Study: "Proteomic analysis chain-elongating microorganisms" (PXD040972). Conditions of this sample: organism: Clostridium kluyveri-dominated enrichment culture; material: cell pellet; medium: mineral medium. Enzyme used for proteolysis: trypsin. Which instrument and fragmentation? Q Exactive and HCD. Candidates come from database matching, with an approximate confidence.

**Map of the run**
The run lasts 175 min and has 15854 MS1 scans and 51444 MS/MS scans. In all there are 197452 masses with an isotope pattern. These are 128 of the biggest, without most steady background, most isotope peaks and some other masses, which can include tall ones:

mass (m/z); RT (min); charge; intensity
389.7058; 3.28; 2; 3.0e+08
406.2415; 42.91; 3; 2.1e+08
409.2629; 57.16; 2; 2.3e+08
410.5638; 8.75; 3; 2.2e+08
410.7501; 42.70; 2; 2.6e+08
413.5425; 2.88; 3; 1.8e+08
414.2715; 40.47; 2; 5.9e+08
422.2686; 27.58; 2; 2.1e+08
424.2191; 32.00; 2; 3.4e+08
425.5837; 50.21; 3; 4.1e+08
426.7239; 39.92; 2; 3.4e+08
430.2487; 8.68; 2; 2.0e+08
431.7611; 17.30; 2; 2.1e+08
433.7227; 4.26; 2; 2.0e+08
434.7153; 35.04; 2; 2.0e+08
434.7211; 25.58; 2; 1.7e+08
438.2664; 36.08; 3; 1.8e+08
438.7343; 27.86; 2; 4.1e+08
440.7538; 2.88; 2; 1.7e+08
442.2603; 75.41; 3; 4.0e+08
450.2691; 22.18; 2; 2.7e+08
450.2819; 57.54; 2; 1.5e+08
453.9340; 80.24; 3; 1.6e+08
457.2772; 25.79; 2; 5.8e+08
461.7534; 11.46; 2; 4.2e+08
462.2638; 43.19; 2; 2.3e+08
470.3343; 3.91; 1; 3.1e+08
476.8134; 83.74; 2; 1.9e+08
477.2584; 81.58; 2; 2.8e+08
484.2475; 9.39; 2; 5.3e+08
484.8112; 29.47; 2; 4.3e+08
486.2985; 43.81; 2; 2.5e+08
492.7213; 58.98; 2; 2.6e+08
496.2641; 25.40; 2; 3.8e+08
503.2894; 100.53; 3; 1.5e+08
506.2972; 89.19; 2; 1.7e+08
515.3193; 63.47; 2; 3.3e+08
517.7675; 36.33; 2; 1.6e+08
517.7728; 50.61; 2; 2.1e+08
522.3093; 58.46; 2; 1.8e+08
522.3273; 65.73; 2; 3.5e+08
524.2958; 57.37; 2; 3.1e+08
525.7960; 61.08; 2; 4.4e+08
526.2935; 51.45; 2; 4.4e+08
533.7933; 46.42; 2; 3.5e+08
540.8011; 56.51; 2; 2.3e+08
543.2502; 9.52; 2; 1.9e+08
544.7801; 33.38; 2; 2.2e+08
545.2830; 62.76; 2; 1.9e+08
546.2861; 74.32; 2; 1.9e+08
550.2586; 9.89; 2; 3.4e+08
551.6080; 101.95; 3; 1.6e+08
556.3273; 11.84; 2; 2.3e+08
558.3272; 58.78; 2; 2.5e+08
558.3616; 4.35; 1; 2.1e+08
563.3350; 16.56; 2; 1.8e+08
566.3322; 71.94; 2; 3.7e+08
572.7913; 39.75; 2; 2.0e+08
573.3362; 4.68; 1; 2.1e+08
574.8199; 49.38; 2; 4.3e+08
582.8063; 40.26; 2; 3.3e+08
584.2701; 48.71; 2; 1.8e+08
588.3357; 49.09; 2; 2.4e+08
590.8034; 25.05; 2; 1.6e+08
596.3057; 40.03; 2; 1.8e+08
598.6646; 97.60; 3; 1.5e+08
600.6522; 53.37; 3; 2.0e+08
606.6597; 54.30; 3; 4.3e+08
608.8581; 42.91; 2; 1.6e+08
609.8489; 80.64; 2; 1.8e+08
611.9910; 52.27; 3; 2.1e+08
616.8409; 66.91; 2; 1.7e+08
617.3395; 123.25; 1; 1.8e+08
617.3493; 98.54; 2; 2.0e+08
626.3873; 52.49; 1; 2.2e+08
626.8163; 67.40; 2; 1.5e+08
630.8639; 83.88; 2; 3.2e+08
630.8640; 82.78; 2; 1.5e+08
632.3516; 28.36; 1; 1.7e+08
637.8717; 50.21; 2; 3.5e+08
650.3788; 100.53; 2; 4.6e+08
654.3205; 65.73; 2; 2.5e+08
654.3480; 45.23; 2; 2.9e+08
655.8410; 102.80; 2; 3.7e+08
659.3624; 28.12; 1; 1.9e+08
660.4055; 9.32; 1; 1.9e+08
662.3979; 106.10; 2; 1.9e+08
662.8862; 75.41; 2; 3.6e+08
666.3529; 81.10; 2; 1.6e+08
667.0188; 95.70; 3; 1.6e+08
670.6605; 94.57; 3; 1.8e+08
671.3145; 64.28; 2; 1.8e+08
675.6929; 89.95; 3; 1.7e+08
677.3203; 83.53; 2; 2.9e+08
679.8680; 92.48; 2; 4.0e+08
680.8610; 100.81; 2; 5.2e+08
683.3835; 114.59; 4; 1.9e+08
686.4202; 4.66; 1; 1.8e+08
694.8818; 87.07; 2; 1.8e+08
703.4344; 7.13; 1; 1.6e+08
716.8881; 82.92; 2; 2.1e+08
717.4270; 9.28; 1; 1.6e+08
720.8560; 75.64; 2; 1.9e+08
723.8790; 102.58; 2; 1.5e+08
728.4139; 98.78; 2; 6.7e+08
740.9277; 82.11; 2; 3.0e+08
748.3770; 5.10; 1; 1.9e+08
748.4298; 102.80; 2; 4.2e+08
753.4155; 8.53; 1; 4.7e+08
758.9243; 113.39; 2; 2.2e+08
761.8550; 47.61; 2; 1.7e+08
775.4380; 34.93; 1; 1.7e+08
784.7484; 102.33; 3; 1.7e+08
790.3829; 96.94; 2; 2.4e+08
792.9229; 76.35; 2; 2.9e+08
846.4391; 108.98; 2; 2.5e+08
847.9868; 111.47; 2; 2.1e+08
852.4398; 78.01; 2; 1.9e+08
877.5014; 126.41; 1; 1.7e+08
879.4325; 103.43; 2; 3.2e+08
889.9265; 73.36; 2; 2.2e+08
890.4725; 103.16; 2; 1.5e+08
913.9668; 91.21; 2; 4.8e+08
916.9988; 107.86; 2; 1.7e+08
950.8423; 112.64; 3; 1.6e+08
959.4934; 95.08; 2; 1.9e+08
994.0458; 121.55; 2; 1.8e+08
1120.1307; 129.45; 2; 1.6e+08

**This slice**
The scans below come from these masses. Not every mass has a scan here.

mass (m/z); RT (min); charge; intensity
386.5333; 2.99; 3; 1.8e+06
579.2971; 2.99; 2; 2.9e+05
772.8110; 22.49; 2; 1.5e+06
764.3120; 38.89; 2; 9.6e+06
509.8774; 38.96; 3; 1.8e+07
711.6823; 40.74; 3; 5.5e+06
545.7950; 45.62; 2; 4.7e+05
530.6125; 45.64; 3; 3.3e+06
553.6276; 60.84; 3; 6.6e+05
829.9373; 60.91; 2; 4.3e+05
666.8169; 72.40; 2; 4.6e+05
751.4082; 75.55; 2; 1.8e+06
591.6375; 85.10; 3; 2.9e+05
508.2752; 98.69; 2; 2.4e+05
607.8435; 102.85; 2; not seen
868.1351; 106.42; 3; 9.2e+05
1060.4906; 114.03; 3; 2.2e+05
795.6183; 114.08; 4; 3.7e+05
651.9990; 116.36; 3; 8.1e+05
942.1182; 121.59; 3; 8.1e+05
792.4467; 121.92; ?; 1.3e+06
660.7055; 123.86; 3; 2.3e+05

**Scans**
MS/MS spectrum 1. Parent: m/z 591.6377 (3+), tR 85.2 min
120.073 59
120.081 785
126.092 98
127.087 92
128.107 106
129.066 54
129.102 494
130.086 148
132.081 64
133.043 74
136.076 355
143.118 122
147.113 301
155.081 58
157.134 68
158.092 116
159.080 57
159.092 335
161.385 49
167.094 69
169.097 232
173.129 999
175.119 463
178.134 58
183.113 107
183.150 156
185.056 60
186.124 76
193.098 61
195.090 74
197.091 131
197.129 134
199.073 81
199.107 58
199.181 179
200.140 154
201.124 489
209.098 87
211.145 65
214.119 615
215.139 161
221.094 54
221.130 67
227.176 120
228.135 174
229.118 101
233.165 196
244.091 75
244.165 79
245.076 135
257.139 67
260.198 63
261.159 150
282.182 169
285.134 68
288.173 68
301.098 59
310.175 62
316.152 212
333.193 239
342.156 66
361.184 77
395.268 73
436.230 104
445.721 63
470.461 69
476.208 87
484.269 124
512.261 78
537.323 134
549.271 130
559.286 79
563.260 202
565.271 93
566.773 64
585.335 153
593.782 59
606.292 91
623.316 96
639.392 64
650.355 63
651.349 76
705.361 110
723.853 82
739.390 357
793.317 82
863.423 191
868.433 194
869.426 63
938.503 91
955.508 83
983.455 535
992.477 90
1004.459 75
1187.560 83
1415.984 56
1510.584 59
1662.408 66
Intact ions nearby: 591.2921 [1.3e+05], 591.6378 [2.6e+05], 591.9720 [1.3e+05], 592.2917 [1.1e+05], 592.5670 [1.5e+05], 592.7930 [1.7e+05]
Interpreted peaks: 120.081 = Imm-F | 129.102 = y1-18 | 130.086 = y1-17 | 147.113 = y1 | 159.092 = Imm-W | 186.124 = a2 | 197.091 = b2-17 | 214.119 = b2 | 228.135 = internal AGV | 310.175 = b3-17 | 316.152 = internal VSE | 333.193 = y2 | 342.156 = internal FGH | 549.271 = y4 | 565.271 = y10(2+) | 593.782 = y11(2+) | 705.361 = y6 | 723.853 = y13(2+) | 863.423 = y8 | 992.477 = y9
Putative peptide: VNILFGHESAGVSEWK
P(correct): 0.99

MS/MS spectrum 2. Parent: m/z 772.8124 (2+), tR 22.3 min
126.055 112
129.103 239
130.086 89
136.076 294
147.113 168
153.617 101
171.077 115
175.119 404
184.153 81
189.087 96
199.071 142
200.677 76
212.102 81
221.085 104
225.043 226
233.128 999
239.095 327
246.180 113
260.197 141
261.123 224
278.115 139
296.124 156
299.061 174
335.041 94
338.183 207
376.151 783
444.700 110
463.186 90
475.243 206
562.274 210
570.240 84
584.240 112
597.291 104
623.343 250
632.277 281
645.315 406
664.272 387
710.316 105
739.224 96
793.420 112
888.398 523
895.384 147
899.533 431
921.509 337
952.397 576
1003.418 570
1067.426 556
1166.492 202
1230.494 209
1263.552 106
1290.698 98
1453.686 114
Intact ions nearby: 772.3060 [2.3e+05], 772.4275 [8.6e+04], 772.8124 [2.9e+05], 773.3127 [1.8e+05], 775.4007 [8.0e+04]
Interpreted peaks: 136.076 = Imm-Y | 175.119 = y1 | 189.087 = a2 | 199.071 = b2-18 | 296.124 = b3-18 | 338.183 = y2 | 376.151 = internal PYD | 463.186 = internal SPYD | 475.243 = y3 | 562.274 = y4 | 632.277 = y11-64(2+) | 645.315 = y5-64 | 664.272 = y11(2+) | 888.398 = y8-64 | 895.384 = y7 | 952.397 = y8 | 1067.426 = y9 | 1166.492 = y10-64 | 1230.494 = y10
Putative peptide: ESPYDGGEM(+15.99)SHYR with an M+1 precursor
P(correct): 0.99

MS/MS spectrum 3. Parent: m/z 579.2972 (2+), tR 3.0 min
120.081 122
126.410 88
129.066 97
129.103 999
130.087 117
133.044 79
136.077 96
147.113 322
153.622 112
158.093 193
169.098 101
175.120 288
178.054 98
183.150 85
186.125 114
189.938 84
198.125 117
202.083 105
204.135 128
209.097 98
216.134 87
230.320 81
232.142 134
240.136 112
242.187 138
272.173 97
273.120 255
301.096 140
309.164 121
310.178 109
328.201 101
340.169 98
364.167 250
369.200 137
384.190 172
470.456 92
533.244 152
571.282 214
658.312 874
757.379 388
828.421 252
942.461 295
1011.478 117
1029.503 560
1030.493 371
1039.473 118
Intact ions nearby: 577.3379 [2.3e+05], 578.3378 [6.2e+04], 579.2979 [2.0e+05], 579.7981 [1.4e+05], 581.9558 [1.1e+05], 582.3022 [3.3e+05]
Interpreted peaks: 158.093 = y1-17 | 175.120 = y1 | 198.125 = b2-18 | 202.083 = internal SN | 216.134 = b2 | 232.142 = y2 | 273.120 = internal SNA | 369.200 = y3 | 384.190 = b4-17 | 571.282 = y5 | 658.312 = y6 | 757.379 = y7 | 828.421 = y8 | 942.461 = y9 | 1011.478 = y10-18 | 1029.503 = y10
Putative peptide: KSNAVSAMHGR
P(correct): 0.99

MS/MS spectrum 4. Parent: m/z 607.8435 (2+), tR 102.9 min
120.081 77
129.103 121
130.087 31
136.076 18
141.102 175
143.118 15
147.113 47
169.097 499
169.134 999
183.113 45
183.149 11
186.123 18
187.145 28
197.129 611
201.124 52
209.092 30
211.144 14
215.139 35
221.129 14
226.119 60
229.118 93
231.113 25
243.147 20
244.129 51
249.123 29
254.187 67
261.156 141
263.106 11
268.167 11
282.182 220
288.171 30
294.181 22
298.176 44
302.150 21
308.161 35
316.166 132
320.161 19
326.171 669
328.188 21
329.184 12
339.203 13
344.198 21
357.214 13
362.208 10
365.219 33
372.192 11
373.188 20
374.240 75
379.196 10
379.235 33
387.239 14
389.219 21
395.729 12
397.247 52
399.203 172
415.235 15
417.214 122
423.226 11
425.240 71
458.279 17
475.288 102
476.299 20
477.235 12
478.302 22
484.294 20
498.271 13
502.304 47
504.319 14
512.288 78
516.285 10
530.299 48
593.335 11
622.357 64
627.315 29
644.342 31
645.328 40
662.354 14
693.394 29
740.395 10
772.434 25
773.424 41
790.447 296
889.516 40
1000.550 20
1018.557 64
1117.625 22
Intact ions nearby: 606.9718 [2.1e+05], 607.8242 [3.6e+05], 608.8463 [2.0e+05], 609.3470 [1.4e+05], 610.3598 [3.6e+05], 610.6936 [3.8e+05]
Interpreted peaks: 120.081 = Imm-F | 129.103 = y1-18 | 130.087 = y1-17 | 141.102 = internal PA-28 | 147.113 = y1 | 169.097 = internal PA | 169.134 = a2 | 187.145 = internal TL-28 | 197.129 = b2 | 201.124 = internal VE-28 | 215.139 = internal TL | 221.129 = internal FT-28 | 229.118 = internal VE | 231.113 = internal FT-18 | 243.147 = y2-18 | 244.129 = y2-17 | 249.123 = internal FT | 261.156 = y2 | 268.167 = internal VPA | 298.176 = a3 | 302.150 = internal AFT-18 | 308.161 = b3-18 | 316.166 = internal PAF | 320.161 = internal AFT | 326.171 = b3 | 328.188 = internal VEV | 329.184 = internal TLN | 344.198 = internal FTL-18 | 357.214 = y3-17 | 362.208 = internal FTL | 374.240 = y3 | 395.729 = y7(2+) | 397.247 = a4 | 415.235 = internal VPAF | 417.214 = internal PAFT | 425.240 = b4 | 475.288 = y4 | 530.299 = internal PAFTL | 593.335 = b6 | 622.357 = y5 | 644.342 = internal PAFTLN | 693.394 = y6 | 740.395 = b7 | 772.434 = y7-18 | 773.424 = y7-17 | 790.447 = y7 | 889.516 = y8 | 1000.550 = y9-18 | 1018.557 = y9 | 1117.625 = y10
Putative peptide: PVEVPAFTLNK
P(correct): 0.99

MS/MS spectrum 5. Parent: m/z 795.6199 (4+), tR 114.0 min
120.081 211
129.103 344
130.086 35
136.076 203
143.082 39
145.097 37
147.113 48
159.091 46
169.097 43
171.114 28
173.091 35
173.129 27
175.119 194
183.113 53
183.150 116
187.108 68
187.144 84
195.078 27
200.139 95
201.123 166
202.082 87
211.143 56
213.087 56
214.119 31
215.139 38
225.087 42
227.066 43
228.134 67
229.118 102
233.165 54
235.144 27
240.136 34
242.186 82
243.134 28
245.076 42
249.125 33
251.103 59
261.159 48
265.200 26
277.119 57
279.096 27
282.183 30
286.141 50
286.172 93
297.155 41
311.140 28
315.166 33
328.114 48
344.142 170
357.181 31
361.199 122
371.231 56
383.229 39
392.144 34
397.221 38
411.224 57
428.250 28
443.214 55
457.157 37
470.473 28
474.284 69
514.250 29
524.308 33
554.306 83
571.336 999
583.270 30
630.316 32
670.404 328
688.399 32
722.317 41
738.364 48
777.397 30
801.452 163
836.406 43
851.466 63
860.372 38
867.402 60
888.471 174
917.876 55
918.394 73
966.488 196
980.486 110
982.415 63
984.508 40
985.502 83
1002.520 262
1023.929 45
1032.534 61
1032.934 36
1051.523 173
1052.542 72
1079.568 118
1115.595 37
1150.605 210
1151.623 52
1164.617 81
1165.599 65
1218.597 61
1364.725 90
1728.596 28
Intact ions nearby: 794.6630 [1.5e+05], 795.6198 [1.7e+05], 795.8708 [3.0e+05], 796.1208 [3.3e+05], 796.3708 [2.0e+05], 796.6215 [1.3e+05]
Interpreted peaks: 120.081 = Imm-F | 136.076 = Imm-Y | 159.091 = Imm-W | 175.119 = y1 | 183.150 = internal PI-28 | 187.144 = internal TL-28 | 200.139 = internal LN-28 | 202.082 = internal NS | 211.143 = internal PI | 215.139 = internal TL | 227.066 = internal ED-18 | 228.134 = internal LN | 242.186 = b2 | 245.076 = internal ED | 249.125 = internal FE-28 | 251.103 = internal DY-28 | 277.119 = internal FE | 279.096 = internal DY | 286.172 = y4(2+) | 297.155 = internal KEG-18 | 311.140 = internal YF | 315.166 = internal KEG | 361.199 = y2 | 371.231 = b3 | 392.144 = internal FED | 397.221 = internal PIW | 411.224 = b4-17 | 428.250 = b4 | 474.284 = y3 | 554.306 = y4-17 | 571.336 = y4 | 583.270 = b10(2+) | 630.316 = b6 | 670.404 = y5 | 722.317 = b12(2+) | 801.452 = y6 | 860.372 = b14(2+) | 888.471 = y7 | 917.876 = b15(2+) | 982.415 = b16(2+) | 984.508 = y8-18 | 985.502 = y8-17 | 1002.520 = y8 | 1023.929 = b17-18(2+) | 1032.934 = b17(2+) | 1115.595 = y9
Putative peptide: LKEGSDKDYEDYFEDETLNSMVPIWR
P(correct): 0.98

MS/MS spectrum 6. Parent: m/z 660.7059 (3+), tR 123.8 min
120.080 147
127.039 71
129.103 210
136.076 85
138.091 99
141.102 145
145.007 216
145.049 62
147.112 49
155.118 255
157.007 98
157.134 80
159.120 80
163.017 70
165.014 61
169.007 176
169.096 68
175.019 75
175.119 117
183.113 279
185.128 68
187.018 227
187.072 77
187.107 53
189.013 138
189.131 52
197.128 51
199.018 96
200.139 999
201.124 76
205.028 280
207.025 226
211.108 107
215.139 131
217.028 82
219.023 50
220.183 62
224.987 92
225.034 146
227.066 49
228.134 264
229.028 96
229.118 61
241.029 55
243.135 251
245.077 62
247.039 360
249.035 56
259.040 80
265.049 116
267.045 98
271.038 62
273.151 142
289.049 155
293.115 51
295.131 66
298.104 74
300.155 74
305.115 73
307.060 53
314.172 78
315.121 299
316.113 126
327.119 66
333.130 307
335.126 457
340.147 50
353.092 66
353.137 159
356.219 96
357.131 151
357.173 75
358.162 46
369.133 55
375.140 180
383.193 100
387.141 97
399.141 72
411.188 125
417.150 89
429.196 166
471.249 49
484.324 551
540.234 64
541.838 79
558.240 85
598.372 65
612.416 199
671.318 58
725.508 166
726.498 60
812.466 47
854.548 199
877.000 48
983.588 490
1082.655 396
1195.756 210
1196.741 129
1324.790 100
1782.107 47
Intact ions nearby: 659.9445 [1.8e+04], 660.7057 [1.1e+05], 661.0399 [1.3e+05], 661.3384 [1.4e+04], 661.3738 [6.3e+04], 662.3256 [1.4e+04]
Interpreted peaks: 175.119 = y1 | 200.139 = a2 | 211.108 = b2-17 | 228.134 = b2 | 298.104 = internal EDA-18 | 300.155 = internal DAL | 314.172 = internal ALE | 316.113 = internal EDA | 340.147 = b3-17 | 356.219 = internal LEL | 357.173 = b3 | 358.162 = internal LED | 429.196 = internal LEDA | 484.324 = y4 | 541.838 = y9(2+) | 598.372 = y10(2+) | 612.416 = y5 | 725.508 = y6 | 812.466 = y14(2+) | 854.548 = y7 | 877.000 = y15(2+) | 983.588 = y8 | 1082.655 = y9 | 1195.756 = y10 | 1324.790 = y11
Putative peptide: NLEDALELVEELKPLVR
P(correct): 0.99

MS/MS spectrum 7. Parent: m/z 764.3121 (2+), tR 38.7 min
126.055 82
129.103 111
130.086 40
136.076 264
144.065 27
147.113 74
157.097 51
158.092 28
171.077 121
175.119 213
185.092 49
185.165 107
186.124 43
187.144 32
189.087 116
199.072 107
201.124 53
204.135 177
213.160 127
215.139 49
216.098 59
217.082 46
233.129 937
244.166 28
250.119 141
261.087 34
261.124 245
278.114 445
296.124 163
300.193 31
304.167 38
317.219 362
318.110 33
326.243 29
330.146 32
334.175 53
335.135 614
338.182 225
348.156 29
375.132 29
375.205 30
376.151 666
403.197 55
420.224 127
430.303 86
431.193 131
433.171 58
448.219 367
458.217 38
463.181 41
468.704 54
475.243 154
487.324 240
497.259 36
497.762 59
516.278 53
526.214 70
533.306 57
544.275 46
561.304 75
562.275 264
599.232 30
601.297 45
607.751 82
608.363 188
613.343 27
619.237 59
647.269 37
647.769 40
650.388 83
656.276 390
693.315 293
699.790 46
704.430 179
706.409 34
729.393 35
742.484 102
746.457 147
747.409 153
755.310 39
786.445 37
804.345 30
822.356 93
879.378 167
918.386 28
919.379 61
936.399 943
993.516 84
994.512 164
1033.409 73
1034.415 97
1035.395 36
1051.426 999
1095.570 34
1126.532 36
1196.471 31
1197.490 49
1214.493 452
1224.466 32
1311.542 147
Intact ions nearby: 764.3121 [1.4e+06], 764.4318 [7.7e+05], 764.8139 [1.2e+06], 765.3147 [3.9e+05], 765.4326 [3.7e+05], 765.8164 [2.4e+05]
Interpreted peaks: 136.076 = Imm-Y | 157.097 = internal SP-28 | 158.092 = y1-17 | 175.119 = y1 | 185.092 = internal SP | 189.087 = a2 | 199.072 = b2-18 | 217.082 = b2 | 233.129 = internal PY-28 | 261.124 = internal PY | 296.124 = b3-18 | 318.110 = internal GEM | 330.146 = internal SPY-18 | 338.182 = y2 | 348.156 = internal SPY | 375.132 = internal GGEM | 376.151 = internal PYD | 433.171 = internal PYDG | 458.217 = y3-17 | 463.181 = internal SPYD | 468.704 = y8(2+) | 475.243 = y3 | 526.214 = y9(2+) | 562.275 = y4 | 599.232 = y10-17(2+) | 607.751 = y10(2+) | 619.237 = internal PYDGGE | 647.269 = y11-18(2+) | 647.769 = y11-18(2+) 13C | 656.276 = y11(2+) | 693.315 = y5 | 699.790 = y12(2+) | 755.310 = precursor-18(2+) | 804.345 = y6-18 | 822.356 = y6 | 879.378 = y7 | 918.386 = y8-18 | 919.379 = y8-17 | 936.399 = y8 | 1033.409 = y9-18 | 1051.426 = y9 | 1196.471 = y10-18 | 1214.493 = y10 | 1311.542 = y11
Putative peptide: ESPYDGGEMSHYR
P(correct): 0.99

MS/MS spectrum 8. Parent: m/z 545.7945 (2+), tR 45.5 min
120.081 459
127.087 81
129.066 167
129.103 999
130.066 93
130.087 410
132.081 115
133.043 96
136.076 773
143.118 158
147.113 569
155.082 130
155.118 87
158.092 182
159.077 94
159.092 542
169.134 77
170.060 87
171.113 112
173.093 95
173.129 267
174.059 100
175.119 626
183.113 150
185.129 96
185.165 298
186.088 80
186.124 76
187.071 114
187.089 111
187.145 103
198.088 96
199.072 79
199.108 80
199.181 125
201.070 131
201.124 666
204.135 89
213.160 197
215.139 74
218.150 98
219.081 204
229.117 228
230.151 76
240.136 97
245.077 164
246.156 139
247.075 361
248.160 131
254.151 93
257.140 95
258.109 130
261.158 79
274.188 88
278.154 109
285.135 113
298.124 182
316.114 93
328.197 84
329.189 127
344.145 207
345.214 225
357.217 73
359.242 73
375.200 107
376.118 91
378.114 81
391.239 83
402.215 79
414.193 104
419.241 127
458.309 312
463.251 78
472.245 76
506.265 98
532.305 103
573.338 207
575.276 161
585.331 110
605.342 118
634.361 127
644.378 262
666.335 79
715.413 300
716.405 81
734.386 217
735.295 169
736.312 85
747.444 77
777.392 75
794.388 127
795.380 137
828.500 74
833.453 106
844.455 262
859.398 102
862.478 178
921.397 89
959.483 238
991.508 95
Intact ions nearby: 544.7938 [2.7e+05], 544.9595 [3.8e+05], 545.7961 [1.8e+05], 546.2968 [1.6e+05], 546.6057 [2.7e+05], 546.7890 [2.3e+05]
Interpreted peaks: 129.103 = y1-18 | 130.087 = y1-17 | 147.113 = y1 | 201.124 = a2 | 229.117 = b2 | 278.154 = y2 | 344.145 = b3 | 391.239 = y3 | 506.265 = y4 | 585.331 = b5 | 634.361 = y5 | 747.444 = y6 | 844.455 = y7-18 | 862.478 = y7 | 991.508 = y8
Putative peptide: VEDIKDIMK
P(correct): 0.99

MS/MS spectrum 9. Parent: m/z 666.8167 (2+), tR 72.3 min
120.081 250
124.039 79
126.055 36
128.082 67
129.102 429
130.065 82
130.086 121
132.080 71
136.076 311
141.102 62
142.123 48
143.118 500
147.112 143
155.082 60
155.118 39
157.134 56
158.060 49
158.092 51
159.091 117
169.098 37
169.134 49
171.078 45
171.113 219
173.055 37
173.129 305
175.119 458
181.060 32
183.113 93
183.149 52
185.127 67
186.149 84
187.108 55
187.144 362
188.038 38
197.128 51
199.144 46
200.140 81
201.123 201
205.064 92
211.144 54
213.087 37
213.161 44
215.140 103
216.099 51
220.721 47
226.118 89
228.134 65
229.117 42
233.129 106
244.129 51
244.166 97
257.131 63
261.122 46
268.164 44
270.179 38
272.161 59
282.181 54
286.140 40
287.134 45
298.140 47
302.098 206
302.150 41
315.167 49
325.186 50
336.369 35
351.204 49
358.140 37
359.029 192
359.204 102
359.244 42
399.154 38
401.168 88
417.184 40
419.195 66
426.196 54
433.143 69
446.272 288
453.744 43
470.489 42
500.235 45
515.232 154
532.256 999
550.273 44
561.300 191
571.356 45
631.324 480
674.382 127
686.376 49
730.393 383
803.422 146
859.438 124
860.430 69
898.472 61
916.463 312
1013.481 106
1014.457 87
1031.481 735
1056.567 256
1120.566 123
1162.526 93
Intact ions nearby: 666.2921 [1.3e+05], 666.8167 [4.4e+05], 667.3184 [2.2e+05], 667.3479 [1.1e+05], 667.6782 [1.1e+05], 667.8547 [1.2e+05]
Interpreted peaks: 143.118 = a2 | 158.092 = y1-17 | 171.113 = b2 | 175.119 = y1 | 286.140 = internal GEV | 287.134 = y2-17 | 302.098 = internal N(+0.98)GE | 302.150 = b3 | 401.168 = internal N(+0.98)GEV | 417.184 = b4 | 433.143 = internal MN(+0.98)GE | 515.232 = y4-17 | 532.256 = y4 | 631.324 = y5 | 730.393 = y6 | 859.438 = y7 | 916.463 = y8 | 1013.481 = y9-18 | 1014.457 = y9-17 | 1031.481 = y9 | 1162.526 = y10
Putative peptide: GLMN(+0.98)GEVVPMER
P(correct): 0.99

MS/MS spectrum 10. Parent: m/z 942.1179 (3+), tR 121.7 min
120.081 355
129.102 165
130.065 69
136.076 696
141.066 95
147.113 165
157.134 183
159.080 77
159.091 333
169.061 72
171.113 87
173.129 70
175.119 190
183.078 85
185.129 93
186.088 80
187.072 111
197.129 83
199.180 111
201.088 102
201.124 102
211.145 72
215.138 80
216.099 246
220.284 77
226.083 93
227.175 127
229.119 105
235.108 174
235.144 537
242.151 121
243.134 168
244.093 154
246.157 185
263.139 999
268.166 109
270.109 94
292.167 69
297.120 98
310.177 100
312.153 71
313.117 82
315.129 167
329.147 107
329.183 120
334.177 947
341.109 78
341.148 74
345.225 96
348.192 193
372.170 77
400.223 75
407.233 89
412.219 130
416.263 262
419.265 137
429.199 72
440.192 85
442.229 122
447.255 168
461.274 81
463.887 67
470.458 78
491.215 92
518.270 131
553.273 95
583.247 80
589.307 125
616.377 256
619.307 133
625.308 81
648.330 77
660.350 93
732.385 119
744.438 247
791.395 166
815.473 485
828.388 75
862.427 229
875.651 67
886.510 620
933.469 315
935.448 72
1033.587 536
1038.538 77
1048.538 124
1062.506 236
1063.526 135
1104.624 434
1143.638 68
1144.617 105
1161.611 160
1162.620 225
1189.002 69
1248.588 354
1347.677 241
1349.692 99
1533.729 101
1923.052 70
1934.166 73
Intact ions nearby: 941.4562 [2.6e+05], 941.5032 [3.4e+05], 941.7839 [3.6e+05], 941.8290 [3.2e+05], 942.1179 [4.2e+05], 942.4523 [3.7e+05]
Interpreted peaks: 129.102 = y1-18 | 136.076 = Imm-Y | 147.113 = y1 | 159.091 = Imm-W | 235.144 = a2 | 263.139 = b2 | 292.167 = y2-18 | 310.177 = y2 | 334.177 = b3 | 348.192 = internal YAI | 372.170 = internal AHY | 419.265 = a4 | 429.199 = internal GELE | 447.255 = b4 | 461.274 = internal YAIL | 518.270 = y4 | 589.307 = y5 | 660.350 = y6 | 732.385 = b7 | 791.395 = y7 | 862.427 = y8 | 933.469 = y9 | 935.448 = precursor-18(3+) | 1062.506 = y10 | 1248.588 = y11 | 1347.677 = y12 | 1533.729 = y14
Putative peptide: VYAILGDGELEEGEVWEAAMAAAHYK with an M+2 precursor
P(correct): 0.99

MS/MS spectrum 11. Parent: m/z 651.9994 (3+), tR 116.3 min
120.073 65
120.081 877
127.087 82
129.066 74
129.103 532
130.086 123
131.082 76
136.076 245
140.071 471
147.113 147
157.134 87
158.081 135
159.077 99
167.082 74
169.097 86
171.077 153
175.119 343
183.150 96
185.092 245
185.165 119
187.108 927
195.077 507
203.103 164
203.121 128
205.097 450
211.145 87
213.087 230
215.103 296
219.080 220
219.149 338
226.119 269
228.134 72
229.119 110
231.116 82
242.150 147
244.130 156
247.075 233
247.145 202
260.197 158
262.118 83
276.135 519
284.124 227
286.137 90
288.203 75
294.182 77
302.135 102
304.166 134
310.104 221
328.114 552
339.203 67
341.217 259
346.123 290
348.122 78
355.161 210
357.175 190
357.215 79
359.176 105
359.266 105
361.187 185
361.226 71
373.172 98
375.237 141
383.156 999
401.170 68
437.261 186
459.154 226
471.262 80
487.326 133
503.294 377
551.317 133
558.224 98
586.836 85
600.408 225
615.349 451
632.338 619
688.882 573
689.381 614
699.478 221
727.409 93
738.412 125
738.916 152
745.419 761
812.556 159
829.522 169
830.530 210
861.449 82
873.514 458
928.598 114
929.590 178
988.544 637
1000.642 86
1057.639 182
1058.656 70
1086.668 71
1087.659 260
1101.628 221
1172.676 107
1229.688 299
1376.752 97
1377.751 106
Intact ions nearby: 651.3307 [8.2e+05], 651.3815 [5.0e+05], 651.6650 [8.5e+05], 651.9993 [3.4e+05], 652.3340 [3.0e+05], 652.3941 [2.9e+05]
Interpreted peaks: 120.081 = Imm-F | 175.119 = y1 | 203.103 = a2 | 213.087 = b2-18 | 242.150 = internal GAL | 276.135 = internal FGA | 288.203 = y2 | 304.166 = internal VFG | 328.114 = b3-18 | 346.123 = b3 | 348.122 = internal TDM | 357.175 = internal GALD | 357.215 = internal LDK | 375.237 = y3 | 437.261 = y7(2+) | 459.154 = b4-18 | 503.294 = y4 | 551.317 = y9(2+) | 558.224 = b5-18 | 586.836 = y10(2+) | 615.349 = y11(2+) | 632.338 = y5 | 688.882 = y12(2+) | 689.381 = y12(2+) 13C | 727.409 = y6-18 | 738.412 = y13(2+) | 738.916 = y13(2+) 13C | 745.419 = y6 | 861.449 = y15(2+) | 873.514 = y7 | 988.544 = y8 | 1101.628 = y9 | 1172.676 = y10 | 1229.688 = y11 | 1376.752 = y12 | 1377.751 = y12 13C
Putative peptide: ETDMVFGALDKLEQSIR with an M+2 precursor
P(correct): 0.99

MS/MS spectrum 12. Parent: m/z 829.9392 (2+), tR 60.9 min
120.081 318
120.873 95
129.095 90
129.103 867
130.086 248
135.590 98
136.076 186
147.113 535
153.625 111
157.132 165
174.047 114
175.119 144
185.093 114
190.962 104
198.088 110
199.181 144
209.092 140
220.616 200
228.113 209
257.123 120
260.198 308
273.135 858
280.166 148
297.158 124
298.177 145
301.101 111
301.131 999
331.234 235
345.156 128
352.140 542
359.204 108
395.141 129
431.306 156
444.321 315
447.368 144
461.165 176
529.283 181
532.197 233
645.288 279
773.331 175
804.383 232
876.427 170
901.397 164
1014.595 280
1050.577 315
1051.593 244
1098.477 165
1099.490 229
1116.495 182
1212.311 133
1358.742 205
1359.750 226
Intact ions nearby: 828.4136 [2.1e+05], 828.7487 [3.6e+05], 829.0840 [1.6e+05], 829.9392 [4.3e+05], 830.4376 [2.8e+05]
Interpreted peaks: 129.103 = y1-18 | 130.086 = y1-17 | 136.076 = Imm-Y | 147.113 = y1 | 257.123 = internal QQ | 260.198 = y2 | 273.135 = a2 | 301.131 = b2 | 331.234 = y3 | 345.156 = internal C(+57.02)AL | 395.141 = internal YC(+57.02)A | 444.321 = y4 | 461.165 = b3 | 532.197 = b4 | 645.288 = b5 | 773.331 = b7 | 901.397 = b8 | 1014.595 = y10 | 1098.477 = b10-18 | 1116.495 = b10 | 1358.742 = y13 | 1359.750 = y13 13C
Putative peptide: HYC(+57.02)ALGAQQSVLAIK
P(correct): 0.99

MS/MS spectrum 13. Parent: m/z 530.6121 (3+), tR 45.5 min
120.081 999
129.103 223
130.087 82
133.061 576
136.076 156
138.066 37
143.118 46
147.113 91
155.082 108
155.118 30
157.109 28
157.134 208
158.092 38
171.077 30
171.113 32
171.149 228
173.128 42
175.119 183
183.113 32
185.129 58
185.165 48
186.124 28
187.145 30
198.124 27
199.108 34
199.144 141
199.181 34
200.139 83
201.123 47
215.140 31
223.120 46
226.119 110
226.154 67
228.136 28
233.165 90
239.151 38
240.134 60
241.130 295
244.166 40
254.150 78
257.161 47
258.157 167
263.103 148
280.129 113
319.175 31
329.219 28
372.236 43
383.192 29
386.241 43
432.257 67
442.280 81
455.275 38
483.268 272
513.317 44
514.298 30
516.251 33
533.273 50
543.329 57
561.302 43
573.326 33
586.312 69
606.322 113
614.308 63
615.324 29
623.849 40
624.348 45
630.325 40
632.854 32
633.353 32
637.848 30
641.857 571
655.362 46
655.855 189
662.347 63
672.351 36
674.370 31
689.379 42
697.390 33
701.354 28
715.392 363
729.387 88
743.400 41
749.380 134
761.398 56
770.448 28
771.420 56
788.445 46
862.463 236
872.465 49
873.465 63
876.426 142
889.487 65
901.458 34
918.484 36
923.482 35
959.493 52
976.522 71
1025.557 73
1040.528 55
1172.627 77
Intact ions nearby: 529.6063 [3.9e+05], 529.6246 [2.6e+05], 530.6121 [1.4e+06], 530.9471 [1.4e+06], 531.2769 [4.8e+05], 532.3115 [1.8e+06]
Interpreted peaks: 120.081 = Imm-F | 133.061 = y1 | 241.130 = b2-17 | 254.150 = internal PGV | 258.157 = b2 | 263.103 = y2-17 | 280.129 = y2 | 455.275 = a4 | 483.268 = b4 | 516.251 = y5-17 | 533.273 = y5 | 586.312 = a5 | 606.322 = b11(2+) | 614.308 = b5 | 655.855 = b12(2+) | 672.351 = y6-17 | 689.379 = y6 | 729.387 = b13(2+) | 771.420 = y7-17 | 788.445 = y7 | 872.465 = y8-17 | 873.465 = a8 | 889.487 = y8 | 901.458 = b8 | 959.493 = y9-17 | 976.522 = y9 | 1040.528 = b9-17
Putative peptide: TRPQMSTVRPGVFN
P(correct): 0.99

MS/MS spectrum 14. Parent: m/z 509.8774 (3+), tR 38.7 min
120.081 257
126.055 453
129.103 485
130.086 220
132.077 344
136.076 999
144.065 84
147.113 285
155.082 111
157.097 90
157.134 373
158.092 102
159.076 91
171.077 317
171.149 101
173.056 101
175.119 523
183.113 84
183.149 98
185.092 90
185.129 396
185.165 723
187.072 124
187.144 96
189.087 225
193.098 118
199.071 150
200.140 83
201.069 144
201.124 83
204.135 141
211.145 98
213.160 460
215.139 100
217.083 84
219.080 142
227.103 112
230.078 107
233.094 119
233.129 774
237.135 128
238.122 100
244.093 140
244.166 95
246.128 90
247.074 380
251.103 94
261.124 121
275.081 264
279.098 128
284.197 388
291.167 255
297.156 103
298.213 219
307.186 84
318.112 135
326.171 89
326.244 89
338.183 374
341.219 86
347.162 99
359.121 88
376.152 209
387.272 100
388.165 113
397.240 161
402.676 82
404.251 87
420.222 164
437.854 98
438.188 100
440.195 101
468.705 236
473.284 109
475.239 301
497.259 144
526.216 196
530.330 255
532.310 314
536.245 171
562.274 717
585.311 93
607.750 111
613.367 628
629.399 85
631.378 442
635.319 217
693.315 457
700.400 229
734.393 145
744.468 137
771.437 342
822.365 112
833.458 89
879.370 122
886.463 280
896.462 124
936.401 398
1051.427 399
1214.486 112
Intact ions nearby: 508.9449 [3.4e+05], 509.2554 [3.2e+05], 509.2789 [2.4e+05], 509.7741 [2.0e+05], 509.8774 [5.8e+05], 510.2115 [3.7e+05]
The same neutral mass as scan 7, at another charge and at about the same time. Shared peaks include scan 7's y6, y7, y8, y8(2+), y9, y9(2+), y10 and y10(2+).
Interpreted peaks: 136.076 = Imm-Y | 158.092 = y1-17 | 175.119 = y1 | 189.087 = a2 | 199.071 = b2-18 | 217.083 = b2 | 230.078 = internal DGG | 238.122 = y3(2+) | 244.093 = internal GGE | 318.112 = internal GEM | 338.183 = y2 | 347.162 = y5(2+) | 359.121 = internal DGGE | 376.152 = internal PYD | 388.165 = internal SHY | 402.676 = y6-18(2+) | 437.854 = y11(3+) | 438.188 = y11(3+) 13C | 440.195 = y7(2+) | 468.705 = y8(2+) | 475.239 = y3 | 526.216 = y9(2+) | 562.274 = y4 | 607.750 = y10(2+) | 693.315 = y5 | 822.365 = y6 | 879.370 = y7 | 936.401 = y8 | 1051.427 = y9 | 1214.486 = y10
Putative peptide: ESPYDGGEMSHYR
P(correct): 0.99

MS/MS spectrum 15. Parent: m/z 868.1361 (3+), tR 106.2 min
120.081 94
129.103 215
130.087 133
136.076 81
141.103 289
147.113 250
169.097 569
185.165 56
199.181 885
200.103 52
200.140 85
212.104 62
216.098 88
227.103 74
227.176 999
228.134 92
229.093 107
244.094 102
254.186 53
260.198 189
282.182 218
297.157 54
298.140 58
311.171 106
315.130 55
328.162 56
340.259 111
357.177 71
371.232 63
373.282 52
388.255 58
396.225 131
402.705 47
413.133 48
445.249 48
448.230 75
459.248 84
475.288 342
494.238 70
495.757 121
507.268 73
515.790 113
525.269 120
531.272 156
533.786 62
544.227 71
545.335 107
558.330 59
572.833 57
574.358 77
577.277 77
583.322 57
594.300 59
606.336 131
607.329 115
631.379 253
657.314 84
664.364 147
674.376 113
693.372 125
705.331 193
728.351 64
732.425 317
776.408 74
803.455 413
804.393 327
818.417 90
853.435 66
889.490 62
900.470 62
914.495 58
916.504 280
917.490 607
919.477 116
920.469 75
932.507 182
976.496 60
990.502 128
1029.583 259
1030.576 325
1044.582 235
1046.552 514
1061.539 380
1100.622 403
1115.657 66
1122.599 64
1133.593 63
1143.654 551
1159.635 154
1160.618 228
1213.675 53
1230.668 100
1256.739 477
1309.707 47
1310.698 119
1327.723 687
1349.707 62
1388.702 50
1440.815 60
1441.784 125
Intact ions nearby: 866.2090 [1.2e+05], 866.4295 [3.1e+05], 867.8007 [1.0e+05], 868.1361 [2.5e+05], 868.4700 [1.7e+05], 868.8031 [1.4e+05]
Interpreted peaks: none
Putative peptide: none found

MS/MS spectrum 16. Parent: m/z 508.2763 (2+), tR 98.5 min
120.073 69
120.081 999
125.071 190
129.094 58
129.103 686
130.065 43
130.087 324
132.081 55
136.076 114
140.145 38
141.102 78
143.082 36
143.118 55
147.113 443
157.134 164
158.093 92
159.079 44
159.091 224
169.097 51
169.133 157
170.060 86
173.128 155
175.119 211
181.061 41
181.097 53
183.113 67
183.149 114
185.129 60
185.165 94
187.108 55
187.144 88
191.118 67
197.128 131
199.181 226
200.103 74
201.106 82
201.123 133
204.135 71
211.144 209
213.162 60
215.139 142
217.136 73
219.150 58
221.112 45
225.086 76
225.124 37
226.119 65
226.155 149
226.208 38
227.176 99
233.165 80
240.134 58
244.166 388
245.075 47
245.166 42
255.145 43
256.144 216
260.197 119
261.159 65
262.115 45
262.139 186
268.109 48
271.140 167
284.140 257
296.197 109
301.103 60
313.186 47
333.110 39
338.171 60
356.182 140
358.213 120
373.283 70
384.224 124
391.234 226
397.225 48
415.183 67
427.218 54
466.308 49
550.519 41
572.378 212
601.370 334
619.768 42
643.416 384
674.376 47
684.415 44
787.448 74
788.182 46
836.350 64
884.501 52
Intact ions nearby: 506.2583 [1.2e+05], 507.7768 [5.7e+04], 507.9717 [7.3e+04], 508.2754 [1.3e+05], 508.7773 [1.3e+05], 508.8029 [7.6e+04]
Interpreted peaks: 120.081 = Imm-F | 129.103 = y1-18 | 130.087 = y1-17 | 147.113 = y1 | 159.091 = Imm-W | 201.106 = a2 | 226.155 = y2-18 | 244.166 = y2 | 358.213 = internal PIF | 391.234 = y3 | 397.225 = internal WPI | 415.183 = b3 | 601.370 = y5 | 787.448 = y6 | 884.501 = y7
Putative peptide: MPWPIFPK
P(correct): 0.98

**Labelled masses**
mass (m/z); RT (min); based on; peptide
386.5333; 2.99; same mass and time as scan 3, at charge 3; KSNAVSAMHGR
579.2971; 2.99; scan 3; KSNAVSAMHGR
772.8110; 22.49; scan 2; ESPYDGGEM(+15.99)SHYR with an M+1 precursor
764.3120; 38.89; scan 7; ESPYDGGEMSHYR
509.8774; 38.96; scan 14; ESPYDGGEMSHYR
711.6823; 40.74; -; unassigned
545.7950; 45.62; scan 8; VEDIKDIMK
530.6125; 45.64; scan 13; TRPQMSTVRPGVFN
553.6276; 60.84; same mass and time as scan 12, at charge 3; HYC(+57.02)ALGAQQSVLAIK
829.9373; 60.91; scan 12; HYC(+57.02)ALGAQQSVLAIK
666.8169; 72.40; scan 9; GLMN(+0.98)GEVVPMER
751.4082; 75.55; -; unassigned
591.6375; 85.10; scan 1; VNILFGHESAGVSEWK
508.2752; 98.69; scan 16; MPWPIFPK
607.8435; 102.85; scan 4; PVEVPAFTLNK
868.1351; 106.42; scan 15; unassigned
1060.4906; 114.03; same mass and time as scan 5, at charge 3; LKEGSDKDYEDYFEDETLNSMVPIWR
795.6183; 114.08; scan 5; LKEGSDKDYEDYFEDETLNSMVPIWR
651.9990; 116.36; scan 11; ETDMVFGALDKLEQSIR with an M+2 precursor
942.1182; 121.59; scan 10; VYAILGDGELEEGEVWEAAMAAAHYK with an M+2 precursor
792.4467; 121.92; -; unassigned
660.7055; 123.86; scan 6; NLEDALELVEELKPLVR